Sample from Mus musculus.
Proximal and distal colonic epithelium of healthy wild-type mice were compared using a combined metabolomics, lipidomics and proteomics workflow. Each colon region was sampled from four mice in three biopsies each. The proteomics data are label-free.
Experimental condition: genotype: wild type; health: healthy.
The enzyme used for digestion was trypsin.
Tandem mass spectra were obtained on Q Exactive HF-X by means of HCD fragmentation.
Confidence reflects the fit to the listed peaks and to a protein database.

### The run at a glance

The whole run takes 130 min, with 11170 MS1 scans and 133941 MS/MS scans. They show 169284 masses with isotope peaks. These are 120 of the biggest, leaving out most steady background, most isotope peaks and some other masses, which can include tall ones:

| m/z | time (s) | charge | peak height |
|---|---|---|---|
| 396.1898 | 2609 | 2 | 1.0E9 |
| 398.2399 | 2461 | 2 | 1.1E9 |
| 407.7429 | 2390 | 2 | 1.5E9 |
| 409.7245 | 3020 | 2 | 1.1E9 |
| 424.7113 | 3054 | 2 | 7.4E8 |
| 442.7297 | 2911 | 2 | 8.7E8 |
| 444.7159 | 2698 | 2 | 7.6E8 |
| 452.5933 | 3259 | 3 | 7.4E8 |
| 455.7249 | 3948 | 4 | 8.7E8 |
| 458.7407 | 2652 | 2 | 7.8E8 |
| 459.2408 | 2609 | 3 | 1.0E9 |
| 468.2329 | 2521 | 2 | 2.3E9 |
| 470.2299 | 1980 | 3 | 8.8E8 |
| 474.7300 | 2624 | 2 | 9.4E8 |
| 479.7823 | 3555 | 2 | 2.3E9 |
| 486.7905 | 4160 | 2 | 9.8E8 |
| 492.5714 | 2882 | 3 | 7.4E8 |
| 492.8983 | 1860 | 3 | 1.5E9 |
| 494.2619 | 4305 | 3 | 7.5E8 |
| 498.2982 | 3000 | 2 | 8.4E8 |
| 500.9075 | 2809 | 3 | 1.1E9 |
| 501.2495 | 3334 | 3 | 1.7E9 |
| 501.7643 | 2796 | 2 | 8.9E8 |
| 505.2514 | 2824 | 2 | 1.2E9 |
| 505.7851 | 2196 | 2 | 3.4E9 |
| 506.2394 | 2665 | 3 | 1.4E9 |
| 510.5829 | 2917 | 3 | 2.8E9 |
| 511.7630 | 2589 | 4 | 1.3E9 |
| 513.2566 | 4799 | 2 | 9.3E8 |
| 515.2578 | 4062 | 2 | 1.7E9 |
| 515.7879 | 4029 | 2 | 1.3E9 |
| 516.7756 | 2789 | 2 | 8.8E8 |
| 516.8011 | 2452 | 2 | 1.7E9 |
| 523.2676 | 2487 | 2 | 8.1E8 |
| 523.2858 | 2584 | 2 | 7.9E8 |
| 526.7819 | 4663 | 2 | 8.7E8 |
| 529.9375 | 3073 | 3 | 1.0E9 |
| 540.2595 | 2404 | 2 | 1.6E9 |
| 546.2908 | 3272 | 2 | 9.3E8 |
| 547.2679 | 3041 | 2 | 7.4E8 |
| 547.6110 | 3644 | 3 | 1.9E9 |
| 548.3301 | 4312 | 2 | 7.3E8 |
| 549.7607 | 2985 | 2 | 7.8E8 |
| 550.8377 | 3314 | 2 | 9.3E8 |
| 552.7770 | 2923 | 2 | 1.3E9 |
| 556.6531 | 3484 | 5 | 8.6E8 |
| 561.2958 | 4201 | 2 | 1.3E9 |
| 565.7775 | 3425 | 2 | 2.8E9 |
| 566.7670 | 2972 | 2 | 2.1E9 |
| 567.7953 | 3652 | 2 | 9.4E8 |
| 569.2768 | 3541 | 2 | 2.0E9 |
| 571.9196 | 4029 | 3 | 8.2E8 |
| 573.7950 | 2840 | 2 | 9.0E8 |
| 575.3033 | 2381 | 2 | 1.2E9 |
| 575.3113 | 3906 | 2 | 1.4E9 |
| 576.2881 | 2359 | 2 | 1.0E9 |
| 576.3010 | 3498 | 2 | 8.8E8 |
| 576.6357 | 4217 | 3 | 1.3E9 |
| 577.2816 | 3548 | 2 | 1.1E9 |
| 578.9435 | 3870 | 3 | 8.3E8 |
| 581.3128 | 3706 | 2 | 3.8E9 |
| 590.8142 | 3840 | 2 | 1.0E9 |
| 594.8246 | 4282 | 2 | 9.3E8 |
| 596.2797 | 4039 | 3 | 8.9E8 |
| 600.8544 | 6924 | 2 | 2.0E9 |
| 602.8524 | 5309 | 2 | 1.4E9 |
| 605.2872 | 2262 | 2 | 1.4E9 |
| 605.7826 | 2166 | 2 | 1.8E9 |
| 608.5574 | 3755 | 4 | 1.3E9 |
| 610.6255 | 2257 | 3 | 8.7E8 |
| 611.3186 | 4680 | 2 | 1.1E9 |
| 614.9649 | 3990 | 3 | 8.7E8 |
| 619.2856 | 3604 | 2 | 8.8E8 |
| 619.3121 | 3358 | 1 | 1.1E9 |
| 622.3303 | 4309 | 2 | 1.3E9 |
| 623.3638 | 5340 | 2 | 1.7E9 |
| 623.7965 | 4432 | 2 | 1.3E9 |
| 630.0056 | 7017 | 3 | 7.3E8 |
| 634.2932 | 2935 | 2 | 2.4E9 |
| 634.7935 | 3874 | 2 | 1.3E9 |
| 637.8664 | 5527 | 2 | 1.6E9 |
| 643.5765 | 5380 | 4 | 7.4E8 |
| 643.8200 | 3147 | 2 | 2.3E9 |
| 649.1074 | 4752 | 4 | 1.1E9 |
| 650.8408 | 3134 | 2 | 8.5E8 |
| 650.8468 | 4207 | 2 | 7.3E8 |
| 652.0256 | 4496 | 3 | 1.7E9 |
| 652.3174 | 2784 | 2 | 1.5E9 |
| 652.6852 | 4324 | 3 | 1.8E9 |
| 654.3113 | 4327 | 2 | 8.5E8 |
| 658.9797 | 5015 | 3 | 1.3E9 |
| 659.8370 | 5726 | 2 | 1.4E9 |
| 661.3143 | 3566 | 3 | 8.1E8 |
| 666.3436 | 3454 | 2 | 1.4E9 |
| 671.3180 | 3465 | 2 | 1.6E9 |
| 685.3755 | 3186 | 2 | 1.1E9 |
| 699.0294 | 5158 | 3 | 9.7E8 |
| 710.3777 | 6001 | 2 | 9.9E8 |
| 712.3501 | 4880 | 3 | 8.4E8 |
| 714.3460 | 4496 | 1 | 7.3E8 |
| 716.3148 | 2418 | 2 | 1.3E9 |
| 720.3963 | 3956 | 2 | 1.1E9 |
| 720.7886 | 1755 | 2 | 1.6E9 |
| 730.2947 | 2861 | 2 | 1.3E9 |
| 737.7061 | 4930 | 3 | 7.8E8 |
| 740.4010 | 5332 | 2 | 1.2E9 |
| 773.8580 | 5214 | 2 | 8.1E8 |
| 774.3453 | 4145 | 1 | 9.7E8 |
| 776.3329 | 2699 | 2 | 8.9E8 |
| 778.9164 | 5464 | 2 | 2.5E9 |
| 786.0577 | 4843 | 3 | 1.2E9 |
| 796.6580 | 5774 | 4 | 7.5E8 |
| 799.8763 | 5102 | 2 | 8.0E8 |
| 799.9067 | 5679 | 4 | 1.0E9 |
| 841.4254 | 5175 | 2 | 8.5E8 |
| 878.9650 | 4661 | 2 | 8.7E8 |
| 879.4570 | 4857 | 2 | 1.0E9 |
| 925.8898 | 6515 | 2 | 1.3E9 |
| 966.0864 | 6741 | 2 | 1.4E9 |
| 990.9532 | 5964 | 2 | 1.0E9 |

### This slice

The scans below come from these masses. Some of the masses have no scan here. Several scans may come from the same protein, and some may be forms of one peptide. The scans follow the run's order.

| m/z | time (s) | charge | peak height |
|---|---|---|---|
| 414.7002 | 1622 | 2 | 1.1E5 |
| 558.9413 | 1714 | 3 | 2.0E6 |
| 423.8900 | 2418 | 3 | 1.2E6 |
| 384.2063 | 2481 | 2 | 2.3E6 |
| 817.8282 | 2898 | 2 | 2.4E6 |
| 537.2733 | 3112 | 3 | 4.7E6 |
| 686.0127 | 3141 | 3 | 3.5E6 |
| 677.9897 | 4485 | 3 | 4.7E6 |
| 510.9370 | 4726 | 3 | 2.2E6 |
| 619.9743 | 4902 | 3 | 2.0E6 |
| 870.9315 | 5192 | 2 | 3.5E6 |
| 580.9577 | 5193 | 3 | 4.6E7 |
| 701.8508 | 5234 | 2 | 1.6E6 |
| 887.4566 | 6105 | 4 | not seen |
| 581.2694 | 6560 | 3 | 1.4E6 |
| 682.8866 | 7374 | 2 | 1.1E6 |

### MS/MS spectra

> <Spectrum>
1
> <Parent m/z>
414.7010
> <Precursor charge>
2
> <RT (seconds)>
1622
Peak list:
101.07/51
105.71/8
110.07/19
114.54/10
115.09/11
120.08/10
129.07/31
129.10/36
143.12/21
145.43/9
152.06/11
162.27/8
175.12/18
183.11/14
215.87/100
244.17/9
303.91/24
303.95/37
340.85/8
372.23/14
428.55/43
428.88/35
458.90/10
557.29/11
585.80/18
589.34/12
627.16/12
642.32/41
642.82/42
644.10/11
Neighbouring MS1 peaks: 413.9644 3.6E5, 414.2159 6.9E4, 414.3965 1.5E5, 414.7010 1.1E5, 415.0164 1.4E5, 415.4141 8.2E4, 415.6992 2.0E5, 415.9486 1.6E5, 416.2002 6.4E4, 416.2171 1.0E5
Assigned peaks: y1 +R 175.12; y5 642.32; a1 101.07; Imm-H 110.07
Rank 1: QGWGSHR picked at isotope +1 (25%)
Source protein: Bone marrow stromal antigen 2 (Bst2, Q8R2Q8), if the peptide is right

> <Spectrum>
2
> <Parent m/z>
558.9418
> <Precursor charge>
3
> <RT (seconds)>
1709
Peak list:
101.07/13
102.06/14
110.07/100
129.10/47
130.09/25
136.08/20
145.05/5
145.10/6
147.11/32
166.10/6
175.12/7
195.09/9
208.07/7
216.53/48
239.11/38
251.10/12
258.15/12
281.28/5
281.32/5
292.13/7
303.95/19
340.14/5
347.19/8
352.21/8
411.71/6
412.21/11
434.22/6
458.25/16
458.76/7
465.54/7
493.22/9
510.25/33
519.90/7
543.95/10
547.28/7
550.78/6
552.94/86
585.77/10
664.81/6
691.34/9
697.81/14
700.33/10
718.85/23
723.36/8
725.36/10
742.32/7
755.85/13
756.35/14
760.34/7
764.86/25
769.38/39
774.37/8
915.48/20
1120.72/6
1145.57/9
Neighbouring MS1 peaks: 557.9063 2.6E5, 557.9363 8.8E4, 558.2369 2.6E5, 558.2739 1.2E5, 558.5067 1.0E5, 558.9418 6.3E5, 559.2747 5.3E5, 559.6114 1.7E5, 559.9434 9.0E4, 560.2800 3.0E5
Assigned peaks: y1 +K 147.11; y3 +AE 347.19; y6++ +RTV 352.21; y8 +PD 915.48; y8++ 458.25; y10 +TE 1145.57; y12++ +YQ 718.85; y13++ +T 769.38; b2 +HT 239.11; b11++ 664.81; b12++ +A 700.33; b13++ +E 764.86; y1-H2O 129.10; y1-NH3 130.09; y2-H2O 258.15; b6-H2O 742.32; b12-H2O++ 691.34; b13-H2O++ 755.85; b13-NH3++ 756.35; parent-H2O+++ 552.94; int YQ 292.13; Imm-Q 101.07; Imm-E 102.06; Imm-H 110.07; Imm-Y 136.08
Rank 1: HTYQTEPDRTVAEK (99%)
Source protein: AMP deaminase 3 (Ampd3, O08739)

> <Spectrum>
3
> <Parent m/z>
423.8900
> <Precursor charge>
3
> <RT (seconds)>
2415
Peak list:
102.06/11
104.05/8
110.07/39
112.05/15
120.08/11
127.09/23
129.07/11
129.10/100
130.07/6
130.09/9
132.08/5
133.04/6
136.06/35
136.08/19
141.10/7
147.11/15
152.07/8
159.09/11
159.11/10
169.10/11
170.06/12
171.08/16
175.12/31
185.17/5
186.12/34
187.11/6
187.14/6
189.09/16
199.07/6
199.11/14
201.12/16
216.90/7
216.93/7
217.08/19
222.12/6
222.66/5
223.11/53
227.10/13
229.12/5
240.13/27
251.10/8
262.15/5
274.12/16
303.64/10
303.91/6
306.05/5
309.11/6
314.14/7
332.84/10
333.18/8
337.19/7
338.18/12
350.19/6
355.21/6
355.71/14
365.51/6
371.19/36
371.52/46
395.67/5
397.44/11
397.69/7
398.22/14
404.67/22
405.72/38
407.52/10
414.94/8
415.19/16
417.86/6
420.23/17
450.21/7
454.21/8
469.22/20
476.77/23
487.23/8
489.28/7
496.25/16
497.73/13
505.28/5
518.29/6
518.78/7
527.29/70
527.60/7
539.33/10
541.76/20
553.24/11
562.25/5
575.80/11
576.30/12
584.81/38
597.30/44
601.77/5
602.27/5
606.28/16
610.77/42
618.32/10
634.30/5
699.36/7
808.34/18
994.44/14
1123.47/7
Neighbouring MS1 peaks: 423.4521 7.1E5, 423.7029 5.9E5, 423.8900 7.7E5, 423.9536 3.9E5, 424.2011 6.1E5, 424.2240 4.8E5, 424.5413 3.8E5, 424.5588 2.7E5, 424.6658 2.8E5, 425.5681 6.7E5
Assigned peaks: y1 +R 175.12; y3++ +LR 222.66; y5++ +HE 355.71; y6++ +E 420.23; y7++ +L 476.77; y8++ +T 527.29; y9++ +D 584.81; b2 +TD 217.08; y8-H2O++ 518.29; y8-NH3++ 518.78; y9-H2O++ 575.80; y9-NH3++ 576.30; b2-H2O 199.07; b7-H2O 808.34; b7-H2O++ 404.67; a2 189.09; Imm-E 102.06; Imm-H 110.07
Rank 1: TDTLEHELRR (99%)
Source protein: Tax1-binding protein 1 homolog (Tax1bp1, Q3UKC1)

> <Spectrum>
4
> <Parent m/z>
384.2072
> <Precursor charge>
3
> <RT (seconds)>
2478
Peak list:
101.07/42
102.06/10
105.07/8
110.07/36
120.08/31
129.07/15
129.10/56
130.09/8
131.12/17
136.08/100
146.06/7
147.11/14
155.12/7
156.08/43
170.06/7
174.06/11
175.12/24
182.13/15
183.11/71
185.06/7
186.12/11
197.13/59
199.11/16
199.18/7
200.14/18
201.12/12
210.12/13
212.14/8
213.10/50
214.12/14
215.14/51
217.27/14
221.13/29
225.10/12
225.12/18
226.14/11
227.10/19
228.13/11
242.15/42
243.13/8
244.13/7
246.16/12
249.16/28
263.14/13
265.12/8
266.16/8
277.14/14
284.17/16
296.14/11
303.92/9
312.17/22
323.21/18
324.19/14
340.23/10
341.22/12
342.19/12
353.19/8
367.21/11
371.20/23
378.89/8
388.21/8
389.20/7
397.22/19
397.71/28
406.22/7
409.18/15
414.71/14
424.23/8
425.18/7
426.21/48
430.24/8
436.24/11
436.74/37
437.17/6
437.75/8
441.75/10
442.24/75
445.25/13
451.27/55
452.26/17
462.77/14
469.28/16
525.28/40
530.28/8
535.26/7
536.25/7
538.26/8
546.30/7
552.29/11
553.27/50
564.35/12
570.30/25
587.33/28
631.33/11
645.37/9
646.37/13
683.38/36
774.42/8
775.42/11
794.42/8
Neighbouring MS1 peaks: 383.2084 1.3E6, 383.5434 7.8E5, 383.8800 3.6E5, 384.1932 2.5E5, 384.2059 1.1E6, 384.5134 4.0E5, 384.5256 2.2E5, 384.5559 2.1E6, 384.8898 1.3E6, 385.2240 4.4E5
Assigned peaks: nothing assigned
Rank 1: no confident match
Some peaks fit a peptide that may have been co-isolated: QVLQLQASHK (3+, m/z 384.56): y1 147.11; b2 228.13; y2 284.17; b3 341.22; y3 371.20; y4 442.24; b4 469.28; y5 570.30; y6 683.38

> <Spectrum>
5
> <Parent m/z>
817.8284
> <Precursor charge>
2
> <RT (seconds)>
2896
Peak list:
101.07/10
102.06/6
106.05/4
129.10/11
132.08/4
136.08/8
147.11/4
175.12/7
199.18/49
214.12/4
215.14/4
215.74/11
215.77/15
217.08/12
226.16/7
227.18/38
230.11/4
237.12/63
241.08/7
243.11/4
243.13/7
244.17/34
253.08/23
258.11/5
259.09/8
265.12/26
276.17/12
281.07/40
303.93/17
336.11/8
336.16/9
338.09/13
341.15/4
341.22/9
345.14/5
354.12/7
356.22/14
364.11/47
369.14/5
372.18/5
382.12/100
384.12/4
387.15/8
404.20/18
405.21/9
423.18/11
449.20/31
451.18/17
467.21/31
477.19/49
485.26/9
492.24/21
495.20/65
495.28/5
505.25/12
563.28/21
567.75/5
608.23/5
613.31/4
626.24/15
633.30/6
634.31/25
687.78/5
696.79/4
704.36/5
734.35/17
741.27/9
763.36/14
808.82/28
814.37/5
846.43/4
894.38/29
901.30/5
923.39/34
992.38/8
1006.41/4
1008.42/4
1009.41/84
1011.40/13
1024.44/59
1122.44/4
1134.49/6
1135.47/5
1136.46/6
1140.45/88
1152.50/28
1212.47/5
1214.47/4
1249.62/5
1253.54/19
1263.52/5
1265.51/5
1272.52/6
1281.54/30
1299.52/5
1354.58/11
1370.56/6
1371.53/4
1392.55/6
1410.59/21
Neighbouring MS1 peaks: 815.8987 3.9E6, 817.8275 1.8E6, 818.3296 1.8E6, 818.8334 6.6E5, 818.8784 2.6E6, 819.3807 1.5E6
Assigned peaks: y1 +S 106.05; y8 992.38; y10 +GY 1212.47; y11 +S 1299.52; y12 +A 1370.56; b2 +TY 265.12; b3 +A 336.16; b4 +S 423.18; b11 1272.52; y2-H2O 217.08; y3-H2O 345.14; a2 237.12; parent-H2O++ 808.82; Imm-Q 101.07; Imm-E 102.06; Imm-Y 136.08
Rank 1: TYASGYAHYEEQES (90%)
Source protein: Zinc finger protein 330 (Znf330, Q922H9)

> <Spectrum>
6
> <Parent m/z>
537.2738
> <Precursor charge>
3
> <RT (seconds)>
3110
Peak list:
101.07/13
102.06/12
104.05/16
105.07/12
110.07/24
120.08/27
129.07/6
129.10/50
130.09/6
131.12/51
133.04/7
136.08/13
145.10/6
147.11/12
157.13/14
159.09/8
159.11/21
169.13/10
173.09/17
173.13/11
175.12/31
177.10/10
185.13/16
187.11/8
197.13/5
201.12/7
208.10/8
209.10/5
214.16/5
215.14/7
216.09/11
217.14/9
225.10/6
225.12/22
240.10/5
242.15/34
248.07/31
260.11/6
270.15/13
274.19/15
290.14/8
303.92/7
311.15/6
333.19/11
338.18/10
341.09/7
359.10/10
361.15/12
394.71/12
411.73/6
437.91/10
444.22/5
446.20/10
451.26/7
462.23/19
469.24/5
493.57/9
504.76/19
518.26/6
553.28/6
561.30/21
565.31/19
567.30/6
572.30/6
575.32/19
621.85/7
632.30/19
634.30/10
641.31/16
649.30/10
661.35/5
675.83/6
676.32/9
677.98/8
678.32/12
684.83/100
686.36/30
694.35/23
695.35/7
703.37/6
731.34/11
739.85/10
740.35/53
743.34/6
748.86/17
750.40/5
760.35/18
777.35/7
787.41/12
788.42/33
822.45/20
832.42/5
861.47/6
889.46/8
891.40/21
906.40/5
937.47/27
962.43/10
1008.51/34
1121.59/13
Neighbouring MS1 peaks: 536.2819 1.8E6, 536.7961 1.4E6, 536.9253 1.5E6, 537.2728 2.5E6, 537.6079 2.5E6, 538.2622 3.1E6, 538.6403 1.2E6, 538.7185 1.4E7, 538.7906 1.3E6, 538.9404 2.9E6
Assigned peaks: y1 +R 175.12; y2 +Y 338.18; y3 +L 451.26; y4 +N 565.31; y5 +E 694.35; y6 +K 822.45; y6++ 411.73; y7 +D 937.47; y7++ 469.24; y8 +A 1008.51; y8++ 504.76; y9 +L 1121.59; y9++ 561.30; y10++ +C(+57.02) 641.31; y11++ +S 684.83; y12++ +Q 748.86; b2 +LQ 242.15; y11-H2O++ 675.83; y11-NH3++ 676.32; y12-H2O++ 739.85; y12-NH3++ 740.35; b2-NH3 225.12; a2 214.16; int SC(+57.02)L 361.15; Imm-Q 101.07; Imm-E 102.06; Imm-C(cam) 133.04; Imm-Y 136.08
Rank 1: LQSC(+57.02)LADKENLYR (99%)
Source protein: Tax1-binding protein 1 homolog (Tax1bp1, Q3UKC1)
Further peaks fit a co-eluting peptide: SEREFQEQLESAR (3+, m/z 536.93): y3 333.19; y4 462.23; y5 575.32; b5 649.30; b6 777.35; y7 832.42; b7 906.40

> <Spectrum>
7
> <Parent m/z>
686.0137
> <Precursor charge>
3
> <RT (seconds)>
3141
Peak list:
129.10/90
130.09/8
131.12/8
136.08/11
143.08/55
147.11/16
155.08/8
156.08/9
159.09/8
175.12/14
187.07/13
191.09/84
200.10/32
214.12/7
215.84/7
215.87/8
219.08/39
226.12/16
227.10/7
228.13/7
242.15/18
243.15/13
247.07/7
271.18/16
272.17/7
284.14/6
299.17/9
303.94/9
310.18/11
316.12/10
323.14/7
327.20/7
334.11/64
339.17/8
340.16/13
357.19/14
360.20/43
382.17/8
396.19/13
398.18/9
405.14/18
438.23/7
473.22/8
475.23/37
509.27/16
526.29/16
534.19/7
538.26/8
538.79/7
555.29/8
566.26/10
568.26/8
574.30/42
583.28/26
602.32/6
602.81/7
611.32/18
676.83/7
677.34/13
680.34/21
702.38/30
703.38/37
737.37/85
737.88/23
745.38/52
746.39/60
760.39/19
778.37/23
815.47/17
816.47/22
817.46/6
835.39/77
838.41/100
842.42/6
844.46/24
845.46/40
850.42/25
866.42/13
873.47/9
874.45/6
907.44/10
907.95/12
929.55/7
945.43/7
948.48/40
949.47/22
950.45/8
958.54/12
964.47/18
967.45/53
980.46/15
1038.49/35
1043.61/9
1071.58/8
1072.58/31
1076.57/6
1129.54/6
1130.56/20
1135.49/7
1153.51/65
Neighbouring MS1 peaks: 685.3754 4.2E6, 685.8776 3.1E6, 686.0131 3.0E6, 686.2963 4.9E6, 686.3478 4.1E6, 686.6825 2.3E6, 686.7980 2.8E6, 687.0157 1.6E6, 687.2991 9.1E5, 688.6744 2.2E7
Assigned peaks: y1 +K 147.11; y2 +Y 310.18; y3 +Q 438.23; y4++ +E 284.14; y6 +PN 778.37; y7 +G 835.39; y8 +L 948.48; y9 +K 1076.57; y9++ 538.79; y14++ 850.42; y15++ +N 907.44; y16++ +N 964.47; b2 +KN 243.15; b3 +N 357.19; b5 +PE 583.28; b6 +P 680.34; b7 +W 866.42; b8 +N 980.46; b10++ +KL 611.32; b13++ +GPN 745.38; y1-H2O 129.10; y1-NH3 130.09; b2-NH3 226.12; b3-H2O 339.17; b3-NH3 340.16; b5-NH3 566.26; b10-H2O++ 602.32; b10-NH3++ 602.81; a5 555.29; int PWN 398.18; Imm-Y 136.08; Imm-W 159.09; y15++ iso1 907.95
Rank 1: KNNPEPWNKLGPNEQYK (99%)
Source protein: Cytochrome c oxidase subunit NDUFA4 (Ndufa4, Q62425)

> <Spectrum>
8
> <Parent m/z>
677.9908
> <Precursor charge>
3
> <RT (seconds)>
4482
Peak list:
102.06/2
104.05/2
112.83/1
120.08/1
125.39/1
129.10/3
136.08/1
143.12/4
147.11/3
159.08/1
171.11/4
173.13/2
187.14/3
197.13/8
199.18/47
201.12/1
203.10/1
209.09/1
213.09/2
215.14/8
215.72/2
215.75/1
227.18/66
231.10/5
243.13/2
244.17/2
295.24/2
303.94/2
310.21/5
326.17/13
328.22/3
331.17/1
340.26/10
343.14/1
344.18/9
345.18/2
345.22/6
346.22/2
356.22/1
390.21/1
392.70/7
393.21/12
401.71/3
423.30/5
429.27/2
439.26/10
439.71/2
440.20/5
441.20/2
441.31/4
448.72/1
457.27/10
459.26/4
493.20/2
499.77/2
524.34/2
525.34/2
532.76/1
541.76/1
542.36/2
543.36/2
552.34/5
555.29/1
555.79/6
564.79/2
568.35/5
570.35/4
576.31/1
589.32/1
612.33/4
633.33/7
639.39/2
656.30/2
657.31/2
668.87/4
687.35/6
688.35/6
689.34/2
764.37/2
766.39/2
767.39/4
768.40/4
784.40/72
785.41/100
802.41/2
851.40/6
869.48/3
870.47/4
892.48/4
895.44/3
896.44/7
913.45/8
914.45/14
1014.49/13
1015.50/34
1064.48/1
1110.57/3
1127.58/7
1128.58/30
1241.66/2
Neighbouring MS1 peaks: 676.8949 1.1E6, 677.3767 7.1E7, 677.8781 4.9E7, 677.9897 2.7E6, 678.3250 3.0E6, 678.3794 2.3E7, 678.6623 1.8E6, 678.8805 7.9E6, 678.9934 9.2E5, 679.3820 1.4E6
Assigned peaks: y3 +SQR 390.21; y5 +SV 576.31; y6 +G 633.33; y7 +M 764.37; y8 +S 851.40; y17-H2O++ 914.45; b10-H2O 1064.48; a2 159.08; Imm-M 104.05; Imm-F 120.08
Rank 1: DAPAFHNLDTVSMGSVSQR (90%)
Source protein: Predicted gene 3336 (Gm3336, J3QMQ6)

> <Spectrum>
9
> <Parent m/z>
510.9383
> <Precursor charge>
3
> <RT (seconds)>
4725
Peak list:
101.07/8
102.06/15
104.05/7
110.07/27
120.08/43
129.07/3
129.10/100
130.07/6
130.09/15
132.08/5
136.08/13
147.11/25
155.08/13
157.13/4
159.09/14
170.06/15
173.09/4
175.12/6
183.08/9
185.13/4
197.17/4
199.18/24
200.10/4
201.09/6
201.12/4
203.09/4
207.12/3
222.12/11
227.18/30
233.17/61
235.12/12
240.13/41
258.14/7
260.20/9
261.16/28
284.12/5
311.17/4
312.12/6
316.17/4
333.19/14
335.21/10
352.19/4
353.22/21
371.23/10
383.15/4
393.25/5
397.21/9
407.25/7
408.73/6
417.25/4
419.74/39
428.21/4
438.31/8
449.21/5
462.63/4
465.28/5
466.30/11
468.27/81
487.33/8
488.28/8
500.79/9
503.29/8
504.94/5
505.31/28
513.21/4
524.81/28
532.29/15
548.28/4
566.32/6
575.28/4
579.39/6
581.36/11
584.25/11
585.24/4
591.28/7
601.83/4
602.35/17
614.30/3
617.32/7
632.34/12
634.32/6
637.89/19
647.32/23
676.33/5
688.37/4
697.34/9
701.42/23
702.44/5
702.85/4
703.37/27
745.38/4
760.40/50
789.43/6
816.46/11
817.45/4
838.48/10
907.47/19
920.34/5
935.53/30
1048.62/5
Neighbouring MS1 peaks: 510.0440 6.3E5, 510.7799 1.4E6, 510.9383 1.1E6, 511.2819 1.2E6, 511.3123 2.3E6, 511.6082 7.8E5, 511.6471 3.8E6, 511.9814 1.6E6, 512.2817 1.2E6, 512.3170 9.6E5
Assigned peaks: y1 +K 147.11; y4 +AER 503.29; y5 +E 632.34; y6 +A 703.37; y6++ 352.19; y7 +L 816.46; y7++ 408.73; y8++ +L 465.28; y9++ +A 500.79; y10++ +M 566.32; y11++ +A 601.83; b2 +QA 200.10; y1-H2O 129.10; y1-NH3 130.09; b2-NH3 183.08; b3-NH3 312.12; b4-NH3 383.15; b5-H2O 513.21; b6-H2O 584.25; b6-NH3 585.24; b7-H2O 697.34; a1 101.07; parent-H2O+++ 504.94; Imm-E 102.06; Imm-M 104.05
Rank 1: QAEAMALLAEAERK (99%)
Source protein: Alpha-soluble NSF attachment protein (Napa, Q9DB05)
Further peaks fit a co-eluting peptide: EKLILPHVDVQLK (3+, m/z 511.31): b2 258.14; y2 260.20; b3 371.23; y4 487.33; y5 602.35; y6 701.42; y7 838.48; y8 935.53; y9 1048.62

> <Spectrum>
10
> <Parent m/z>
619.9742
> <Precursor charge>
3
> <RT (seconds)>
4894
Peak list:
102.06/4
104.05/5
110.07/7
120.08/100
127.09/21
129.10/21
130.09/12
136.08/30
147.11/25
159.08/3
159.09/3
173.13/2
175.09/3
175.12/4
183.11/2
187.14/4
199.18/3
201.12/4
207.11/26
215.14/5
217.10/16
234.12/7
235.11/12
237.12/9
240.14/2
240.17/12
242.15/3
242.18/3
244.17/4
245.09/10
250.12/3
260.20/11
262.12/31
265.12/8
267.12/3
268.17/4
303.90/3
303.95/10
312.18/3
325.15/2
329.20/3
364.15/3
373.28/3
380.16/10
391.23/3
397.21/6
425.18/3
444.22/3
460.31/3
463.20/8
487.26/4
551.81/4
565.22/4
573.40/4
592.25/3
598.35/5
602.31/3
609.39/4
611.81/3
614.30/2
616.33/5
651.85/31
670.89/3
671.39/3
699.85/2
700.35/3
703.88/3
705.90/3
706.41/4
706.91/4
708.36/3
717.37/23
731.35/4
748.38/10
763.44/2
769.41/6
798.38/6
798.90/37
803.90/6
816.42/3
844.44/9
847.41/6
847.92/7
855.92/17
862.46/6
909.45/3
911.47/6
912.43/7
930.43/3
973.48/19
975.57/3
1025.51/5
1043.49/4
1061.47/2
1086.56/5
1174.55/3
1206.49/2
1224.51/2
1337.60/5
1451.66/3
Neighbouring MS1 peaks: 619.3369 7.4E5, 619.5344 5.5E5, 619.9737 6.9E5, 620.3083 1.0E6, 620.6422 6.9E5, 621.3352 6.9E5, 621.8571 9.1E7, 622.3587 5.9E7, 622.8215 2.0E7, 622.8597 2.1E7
Assigned peaks: y1 +K 147.11; y2 +I 260.20; y3 +L 373.28; y3++ 187.14; y4 +S 460.31; y5 +L 573.40; y9++ 551.81; y10++ +E 616.33; y11++ +A 651.85; y12++ +M 717.37; y13++ +Y 798.90; y14++ +N 855.92; b2 +FN 262.12; b3 +Y 425.18; y1-H2O 129.10; y1-NH3 130.09; y2-H2O 242.18; y12-H2O++ 708.36; b2-NH3 245.09; a2 234.12; parent-NH3+++ 614.30; int LS-CO 173.13; int LS-H2O 183.11; int LS 201.12; Imm-E 102.06; Imm-M 104.05; Imm-F 120.08; Imm-Y 136.08
Rank 1: FNYMAEREDELSLIK (99%)
Source protein: SH2/SH3 adapter protein Nck1 (Nck1, Q99M51)

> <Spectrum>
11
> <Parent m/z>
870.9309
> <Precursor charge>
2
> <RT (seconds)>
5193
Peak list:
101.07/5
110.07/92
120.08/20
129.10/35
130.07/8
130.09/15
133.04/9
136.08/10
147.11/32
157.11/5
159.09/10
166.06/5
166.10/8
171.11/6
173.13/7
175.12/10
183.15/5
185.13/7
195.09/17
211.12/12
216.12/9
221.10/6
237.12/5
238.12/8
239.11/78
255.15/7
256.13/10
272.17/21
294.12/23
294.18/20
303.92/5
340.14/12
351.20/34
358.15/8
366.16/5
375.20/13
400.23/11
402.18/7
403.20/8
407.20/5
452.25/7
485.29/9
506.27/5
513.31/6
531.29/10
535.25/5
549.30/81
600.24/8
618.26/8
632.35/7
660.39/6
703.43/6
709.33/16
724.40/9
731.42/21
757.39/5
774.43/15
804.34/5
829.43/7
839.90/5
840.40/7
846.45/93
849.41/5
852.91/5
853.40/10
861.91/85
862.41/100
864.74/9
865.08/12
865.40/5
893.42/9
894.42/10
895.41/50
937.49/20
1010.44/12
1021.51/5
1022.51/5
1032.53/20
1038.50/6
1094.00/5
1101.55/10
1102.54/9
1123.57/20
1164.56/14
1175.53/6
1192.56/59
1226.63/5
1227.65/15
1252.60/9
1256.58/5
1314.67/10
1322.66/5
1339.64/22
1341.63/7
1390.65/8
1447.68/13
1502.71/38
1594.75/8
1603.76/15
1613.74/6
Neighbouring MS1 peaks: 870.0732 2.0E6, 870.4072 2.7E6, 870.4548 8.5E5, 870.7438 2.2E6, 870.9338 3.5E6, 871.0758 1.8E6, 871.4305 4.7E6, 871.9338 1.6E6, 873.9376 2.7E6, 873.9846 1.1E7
Assigned peaks: y1 +K 147.11; y2 +F 294.18; y3 +G 351.20; y4 +T 452.25; y5 +P 549.30; y6 +C(+57.02) 709.33; y7 +W 895.41; y8 +D 1010.44; y10 +FV 1256.58; b4 485.29; b5 +F 632.35; b6 +V 731.42; b7 +D 846.45; b8 +W 1032.53; b9 +C(+57.02) 1192.56; b11 +PT 1390.65; b12 +G 1447.68; b13 +F 1594.75; y1-H2O 129.10; y1-NH3 130.09; y5-H2O 531.29; b7-NH3 829.43; b9-NH3 1175.53; a6 703.43; a9 1164.56; parent-NH3++ 862.41; int PTG-H2O 238.12; int PTG 256.13; int QFV 375.20; int PTGF 403.20; Imm-Q 101.07; Imm-F 120.08; Imm-C(cam) 133.04; Imm-W 159.09
Rank 1: RSIQFVDWC(+57.02)PTGFK (99%)
Source protein: Tubulin alpha-1B chain (Tuba1b, P05213) (or a close relative)

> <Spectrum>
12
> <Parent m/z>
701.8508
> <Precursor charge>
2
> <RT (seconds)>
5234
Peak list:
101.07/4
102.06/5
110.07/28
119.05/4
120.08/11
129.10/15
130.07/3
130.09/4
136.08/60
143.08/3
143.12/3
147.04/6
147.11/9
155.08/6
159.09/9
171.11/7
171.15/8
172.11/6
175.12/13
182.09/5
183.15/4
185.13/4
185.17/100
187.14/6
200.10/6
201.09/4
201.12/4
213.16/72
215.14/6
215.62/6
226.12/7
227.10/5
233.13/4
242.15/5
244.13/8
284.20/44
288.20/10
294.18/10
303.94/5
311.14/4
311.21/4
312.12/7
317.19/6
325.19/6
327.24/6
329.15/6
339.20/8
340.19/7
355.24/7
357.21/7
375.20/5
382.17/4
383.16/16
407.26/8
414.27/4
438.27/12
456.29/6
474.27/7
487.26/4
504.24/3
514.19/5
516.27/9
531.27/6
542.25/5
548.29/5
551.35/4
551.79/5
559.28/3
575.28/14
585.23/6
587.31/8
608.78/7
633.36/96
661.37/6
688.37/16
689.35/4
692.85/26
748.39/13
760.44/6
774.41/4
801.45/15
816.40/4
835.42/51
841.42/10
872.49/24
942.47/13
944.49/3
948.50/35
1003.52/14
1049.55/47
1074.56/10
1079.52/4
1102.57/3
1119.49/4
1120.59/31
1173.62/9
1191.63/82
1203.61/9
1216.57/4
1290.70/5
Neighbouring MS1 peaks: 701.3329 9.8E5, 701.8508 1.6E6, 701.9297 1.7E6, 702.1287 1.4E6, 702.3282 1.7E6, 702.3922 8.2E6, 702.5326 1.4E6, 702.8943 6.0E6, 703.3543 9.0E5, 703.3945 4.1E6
Relative to scan 9, this peptide measures about 128.11 Da lighter. Recurring here: that scan's b2. Moved by the same mass: that scan's y4 to 375.20 (y3 here), y5 to 504.24 (y4 here), y6 to 575.28 (y5 here), y7 to 688.37 (y6 here).
Assigned peaks: y1 +R 175.12; y3 +AE 375.20; y4 +E 504.24; y5 +A 575.28; y6 +L 688.37; y7 +L 801.45; y8 +A 872.49; y9 +M 1003.52; y10 +A 1074.56; y11 +E 1203.61; b2 +QA 200.10; b3 +E 329.15; b2-H2O 182.09; b3-H2O 311.14; b3-NH3 312.12; b4-H2O 382.17; b4-NH3 383.16; b5-NH3 514.19; b6-NH3 585.23; a1 101.07; a2 172.11; parent-H2O++ 692.85; Imm-E 102.06
Rank 1: QAEAMALLAEAER (99%)
Source protein: Alpha-soluble NSF attachment protein (Napa, Q9DB05)
Further peaks fit a co-eluting peptide: IVAATLSDPELFK (2+, m/z 702.39): y1 147.11; b2 213.16; b3 284.20; y2 294.18; b4 355.24; y3 407.26; y5 633.36; y6 748.39; y7 835.42; y8 948.50; y9 1049.55; y10 1120.59; y11 1191.63; y12 1290.70

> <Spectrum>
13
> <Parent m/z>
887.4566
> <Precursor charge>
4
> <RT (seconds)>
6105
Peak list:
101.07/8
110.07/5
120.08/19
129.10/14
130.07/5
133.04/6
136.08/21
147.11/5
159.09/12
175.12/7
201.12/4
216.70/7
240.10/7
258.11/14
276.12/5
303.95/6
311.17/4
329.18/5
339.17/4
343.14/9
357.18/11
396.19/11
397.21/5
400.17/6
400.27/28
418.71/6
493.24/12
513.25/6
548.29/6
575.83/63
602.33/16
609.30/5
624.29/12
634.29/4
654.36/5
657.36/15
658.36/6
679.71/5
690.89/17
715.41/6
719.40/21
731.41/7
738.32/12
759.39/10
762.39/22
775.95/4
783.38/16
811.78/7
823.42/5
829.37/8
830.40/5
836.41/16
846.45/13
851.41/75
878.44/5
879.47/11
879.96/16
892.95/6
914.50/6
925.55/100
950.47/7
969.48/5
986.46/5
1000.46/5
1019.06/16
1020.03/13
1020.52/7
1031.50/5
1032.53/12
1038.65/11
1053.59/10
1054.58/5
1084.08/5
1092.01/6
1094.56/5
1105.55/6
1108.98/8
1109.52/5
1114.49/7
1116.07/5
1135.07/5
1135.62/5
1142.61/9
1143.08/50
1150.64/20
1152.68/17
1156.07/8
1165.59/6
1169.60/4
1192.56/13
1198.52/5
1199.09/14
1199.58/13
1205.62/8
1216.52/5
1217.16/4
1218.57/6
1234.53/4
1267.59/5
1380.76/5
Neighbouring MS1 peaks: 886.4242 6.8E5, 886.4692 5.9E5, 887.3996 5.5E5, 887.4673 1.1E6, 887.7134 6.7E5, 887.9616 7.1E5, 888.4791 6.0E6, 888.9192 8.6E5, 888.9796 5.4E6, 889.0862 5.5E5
Relative to scan 11, the neutral mass is about 1805.95 Da heavier. The peaks in common include scan 11's b6, b7, b8, b9 and y1.
Assigned peaks: y1 +K 147.11; y7 657.36; y7++ 329.18; y11 1053.59; y12 +P 1150.64; y12++ 575.83; b6 731.41; b7 +D 846.45; b8 +W 1032.53; b9 +C(+57.02) 1192.56; b19++ 1135.07; b20++ +Q 1199.09; y1-H2O 129.10; y2-NH3 201.12; int VPGG 311.17; int GDLA 357.18; Imm-Q 101.07; Imm-F 120.08; Imm-C(cam) 133.04; Imm-Y 136.08; Imm-W 159.09
Rank 1: RSIQFVDWC(+57.02)PTGFKVGINYQPPTVVPGGDLAK (90%)
Source protein: Tubulin alpha-1B chain (Tuba1b, P05213) (or a close relative)

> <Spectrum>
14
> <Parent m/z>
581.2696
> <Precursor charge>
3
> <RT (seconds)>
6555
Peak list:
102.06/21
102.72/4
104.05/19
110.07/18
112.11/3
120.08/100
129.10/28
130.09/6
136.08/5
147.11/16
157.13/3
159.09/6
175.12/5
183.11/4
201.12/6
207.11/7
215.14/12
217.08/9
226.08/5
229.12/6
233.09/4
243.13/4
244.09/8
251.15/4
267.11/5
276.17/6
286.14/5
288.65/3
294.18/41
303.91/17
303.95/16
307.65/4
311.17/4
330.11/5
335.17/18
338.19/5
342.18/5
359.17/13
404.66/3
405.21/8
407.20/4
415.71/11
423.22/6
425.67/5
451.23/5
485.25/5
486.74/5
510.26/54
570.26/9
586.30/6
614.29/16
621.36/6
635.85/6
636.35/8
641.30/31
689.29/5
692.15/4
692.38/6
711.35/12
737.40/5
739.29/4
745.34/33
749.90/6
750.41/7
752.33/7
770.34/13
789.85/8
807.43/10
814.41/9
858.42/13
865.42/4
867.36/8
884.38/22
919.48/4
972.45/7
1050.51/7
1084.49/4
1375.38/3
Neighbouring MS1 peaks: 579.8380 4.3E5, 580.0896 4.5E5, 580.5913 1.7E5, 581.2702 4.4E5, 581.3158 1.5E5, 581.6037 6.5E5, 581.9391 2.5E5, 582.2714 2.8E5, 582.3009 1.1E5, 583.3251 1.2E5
Assigned peaks: y1 +K 147.11; y2 +F 294.18; y3 +E 423.22; y4 +S 510.26; y5 +M 641.30; y6 +E 770.34; y7 +N 884.38; b4 485.25; b4++ 243.13; b5 +E 614.29; b5++ 307.65; b6 +M 745.34; b7 +L 858.42; b8 +N 972.45; b8++ 486.74; y1-H2O 129.10; y1-NH3 130.09; y2-H2O 276.17; y3-H2O 405.21; y6-H2O 752.33; y7-NH3 867.36; y11-NH3++ 689.29; b9-NH3 1084.49; a2 207.11; a5 586.30; int SL-H2O 183.11; int SL 201.12; int SE 217.08; int NE-H2O 226.08; int NE 244.09; int LH 251.15; int HE 267.11; int SLH 338.19; int MLN 359.17; Imm-E 102.06; Imm-M 104.05; Imm-H 110.07; Imm-F 120.08
Rank 1: FSLHEMLNEMSEFK (99%)
Source protein: AMP deaminase 3 (Ampd3, O08739)

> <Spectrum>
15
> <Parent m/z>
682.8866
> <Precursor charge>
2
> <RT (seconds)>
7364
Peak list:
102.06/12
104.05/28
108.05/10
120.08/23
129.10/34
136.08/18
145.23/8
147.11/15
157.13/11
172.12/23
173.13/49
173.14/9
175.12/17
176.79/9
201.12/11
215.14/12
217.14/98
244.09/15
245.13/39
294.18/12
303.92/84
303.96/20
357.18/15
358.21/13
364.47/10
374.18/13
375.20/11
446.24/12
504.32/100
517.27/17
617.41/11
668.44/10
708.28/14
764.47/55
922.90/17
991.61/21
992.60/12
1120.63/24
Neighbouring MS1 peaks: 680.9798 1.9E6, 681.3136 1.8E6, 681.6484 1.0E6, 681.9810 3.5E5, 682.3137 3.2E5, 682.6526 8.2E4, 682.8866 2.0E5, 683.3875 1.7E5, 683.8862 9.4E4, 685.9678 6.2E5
Assigned peaks: y1 +K 147.11; y2 +F 294.18; y4 +PL 504.32; y5 +L 617.41; y6 +F 764.47; y8 +NI 991.61; y9 +E 1120.63; b2 +ML 245.13; b3 +E 374.18; y1-H2O 129.10; a2 217.14; int EN 244.09; int LEN 357.18; int FLP 358.21; int NIF 375.20; Imm-E 102.06; Imm-M 104.05; Imm-F 120.08
Rank 1: MLENIFLPLFK (99%)
Source protein: AMP deaminase 3 (Ampd3, O08739)

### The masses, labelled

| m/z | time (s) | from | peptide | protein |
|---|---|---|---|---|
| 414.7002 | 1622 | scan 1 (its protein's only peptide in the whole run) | QGWGSHR picked at isotope +1 (only a guess) | Bst2, if the peptide is right (rests on one peptide) |
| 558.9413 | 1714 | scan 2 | HTYQTEPDRTVAEK | Ampd3 |
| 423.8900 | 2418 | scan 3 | TDTLEHELRR | Tax1bp1 |
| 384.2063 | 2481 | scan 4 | no label | - |
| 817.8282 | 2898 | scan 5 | TYASGYAHYEEQES | Znf330 |
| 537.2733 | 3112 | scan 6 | LQSC(+57.02)LADKENLYR | Tax1bp1 |
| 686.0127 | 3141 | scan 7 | KNNPEPWNKLGPNEQYK | Ndufa4 |
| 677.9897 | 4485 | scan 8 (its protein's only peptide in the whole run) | DAPAFHNLDTVSMGSVSQR | Predicted gene 3336 (J3QMQ6) (rests on one peptide) |
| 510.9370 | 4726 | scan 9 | QAEAMALLAEAERK | Napa |
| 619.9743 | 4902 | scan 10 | FNYMAEREDELSLIK | Nck1 |
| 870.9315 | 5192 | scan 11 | RSIQFVDWC(+57.02)PTGFK | Tuba1b (or a close relative) |
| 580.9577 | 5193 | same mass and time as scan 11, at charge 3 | RSIQFVDWC(+57.02)PTGFK | Tuba1b (or a close relative) |
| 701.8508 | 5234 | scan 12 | QAEAMALLAEAER | Napa |
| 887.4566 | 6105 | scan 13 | RSIQFVDWC(+57.02)PTGFKVGINYQPPTVVPGGDLAK | Tuba1b (or a close relative) |
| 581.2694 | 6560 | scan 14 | FSLHEMLNEMSEFK | Ampd3 |
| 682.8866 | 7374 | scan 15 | MLENIFLPLFK | Ampd3 |

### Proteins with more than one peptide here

- Scans 2, 14 and 15: 3 peptides of AMP deaminase 3 (Ampd3, O08739). These scans cover residues 284-297, 334-347 and 491-501 of its 766 residues.
- Scans 3 and 6: 2 peptides of Tax1-binding protein 1 homolog (Tax1bp1, Q3UKC1). These scans cover residues 325-337 and 424-433 of its 814 residues.
- Scans 9 and 12: 2 peptides of Alpha-soluble NSF attachment protein (Napa, Q9DB05). These scans cover residues 7-20 of its 295 residues.
- Scans 11 and 13: 2 peptides of Tubulin alpha-1B chain (Tuba1b, P05213). These scans cover residues 339-370 of its 451 residues. Each could also come from a close relative.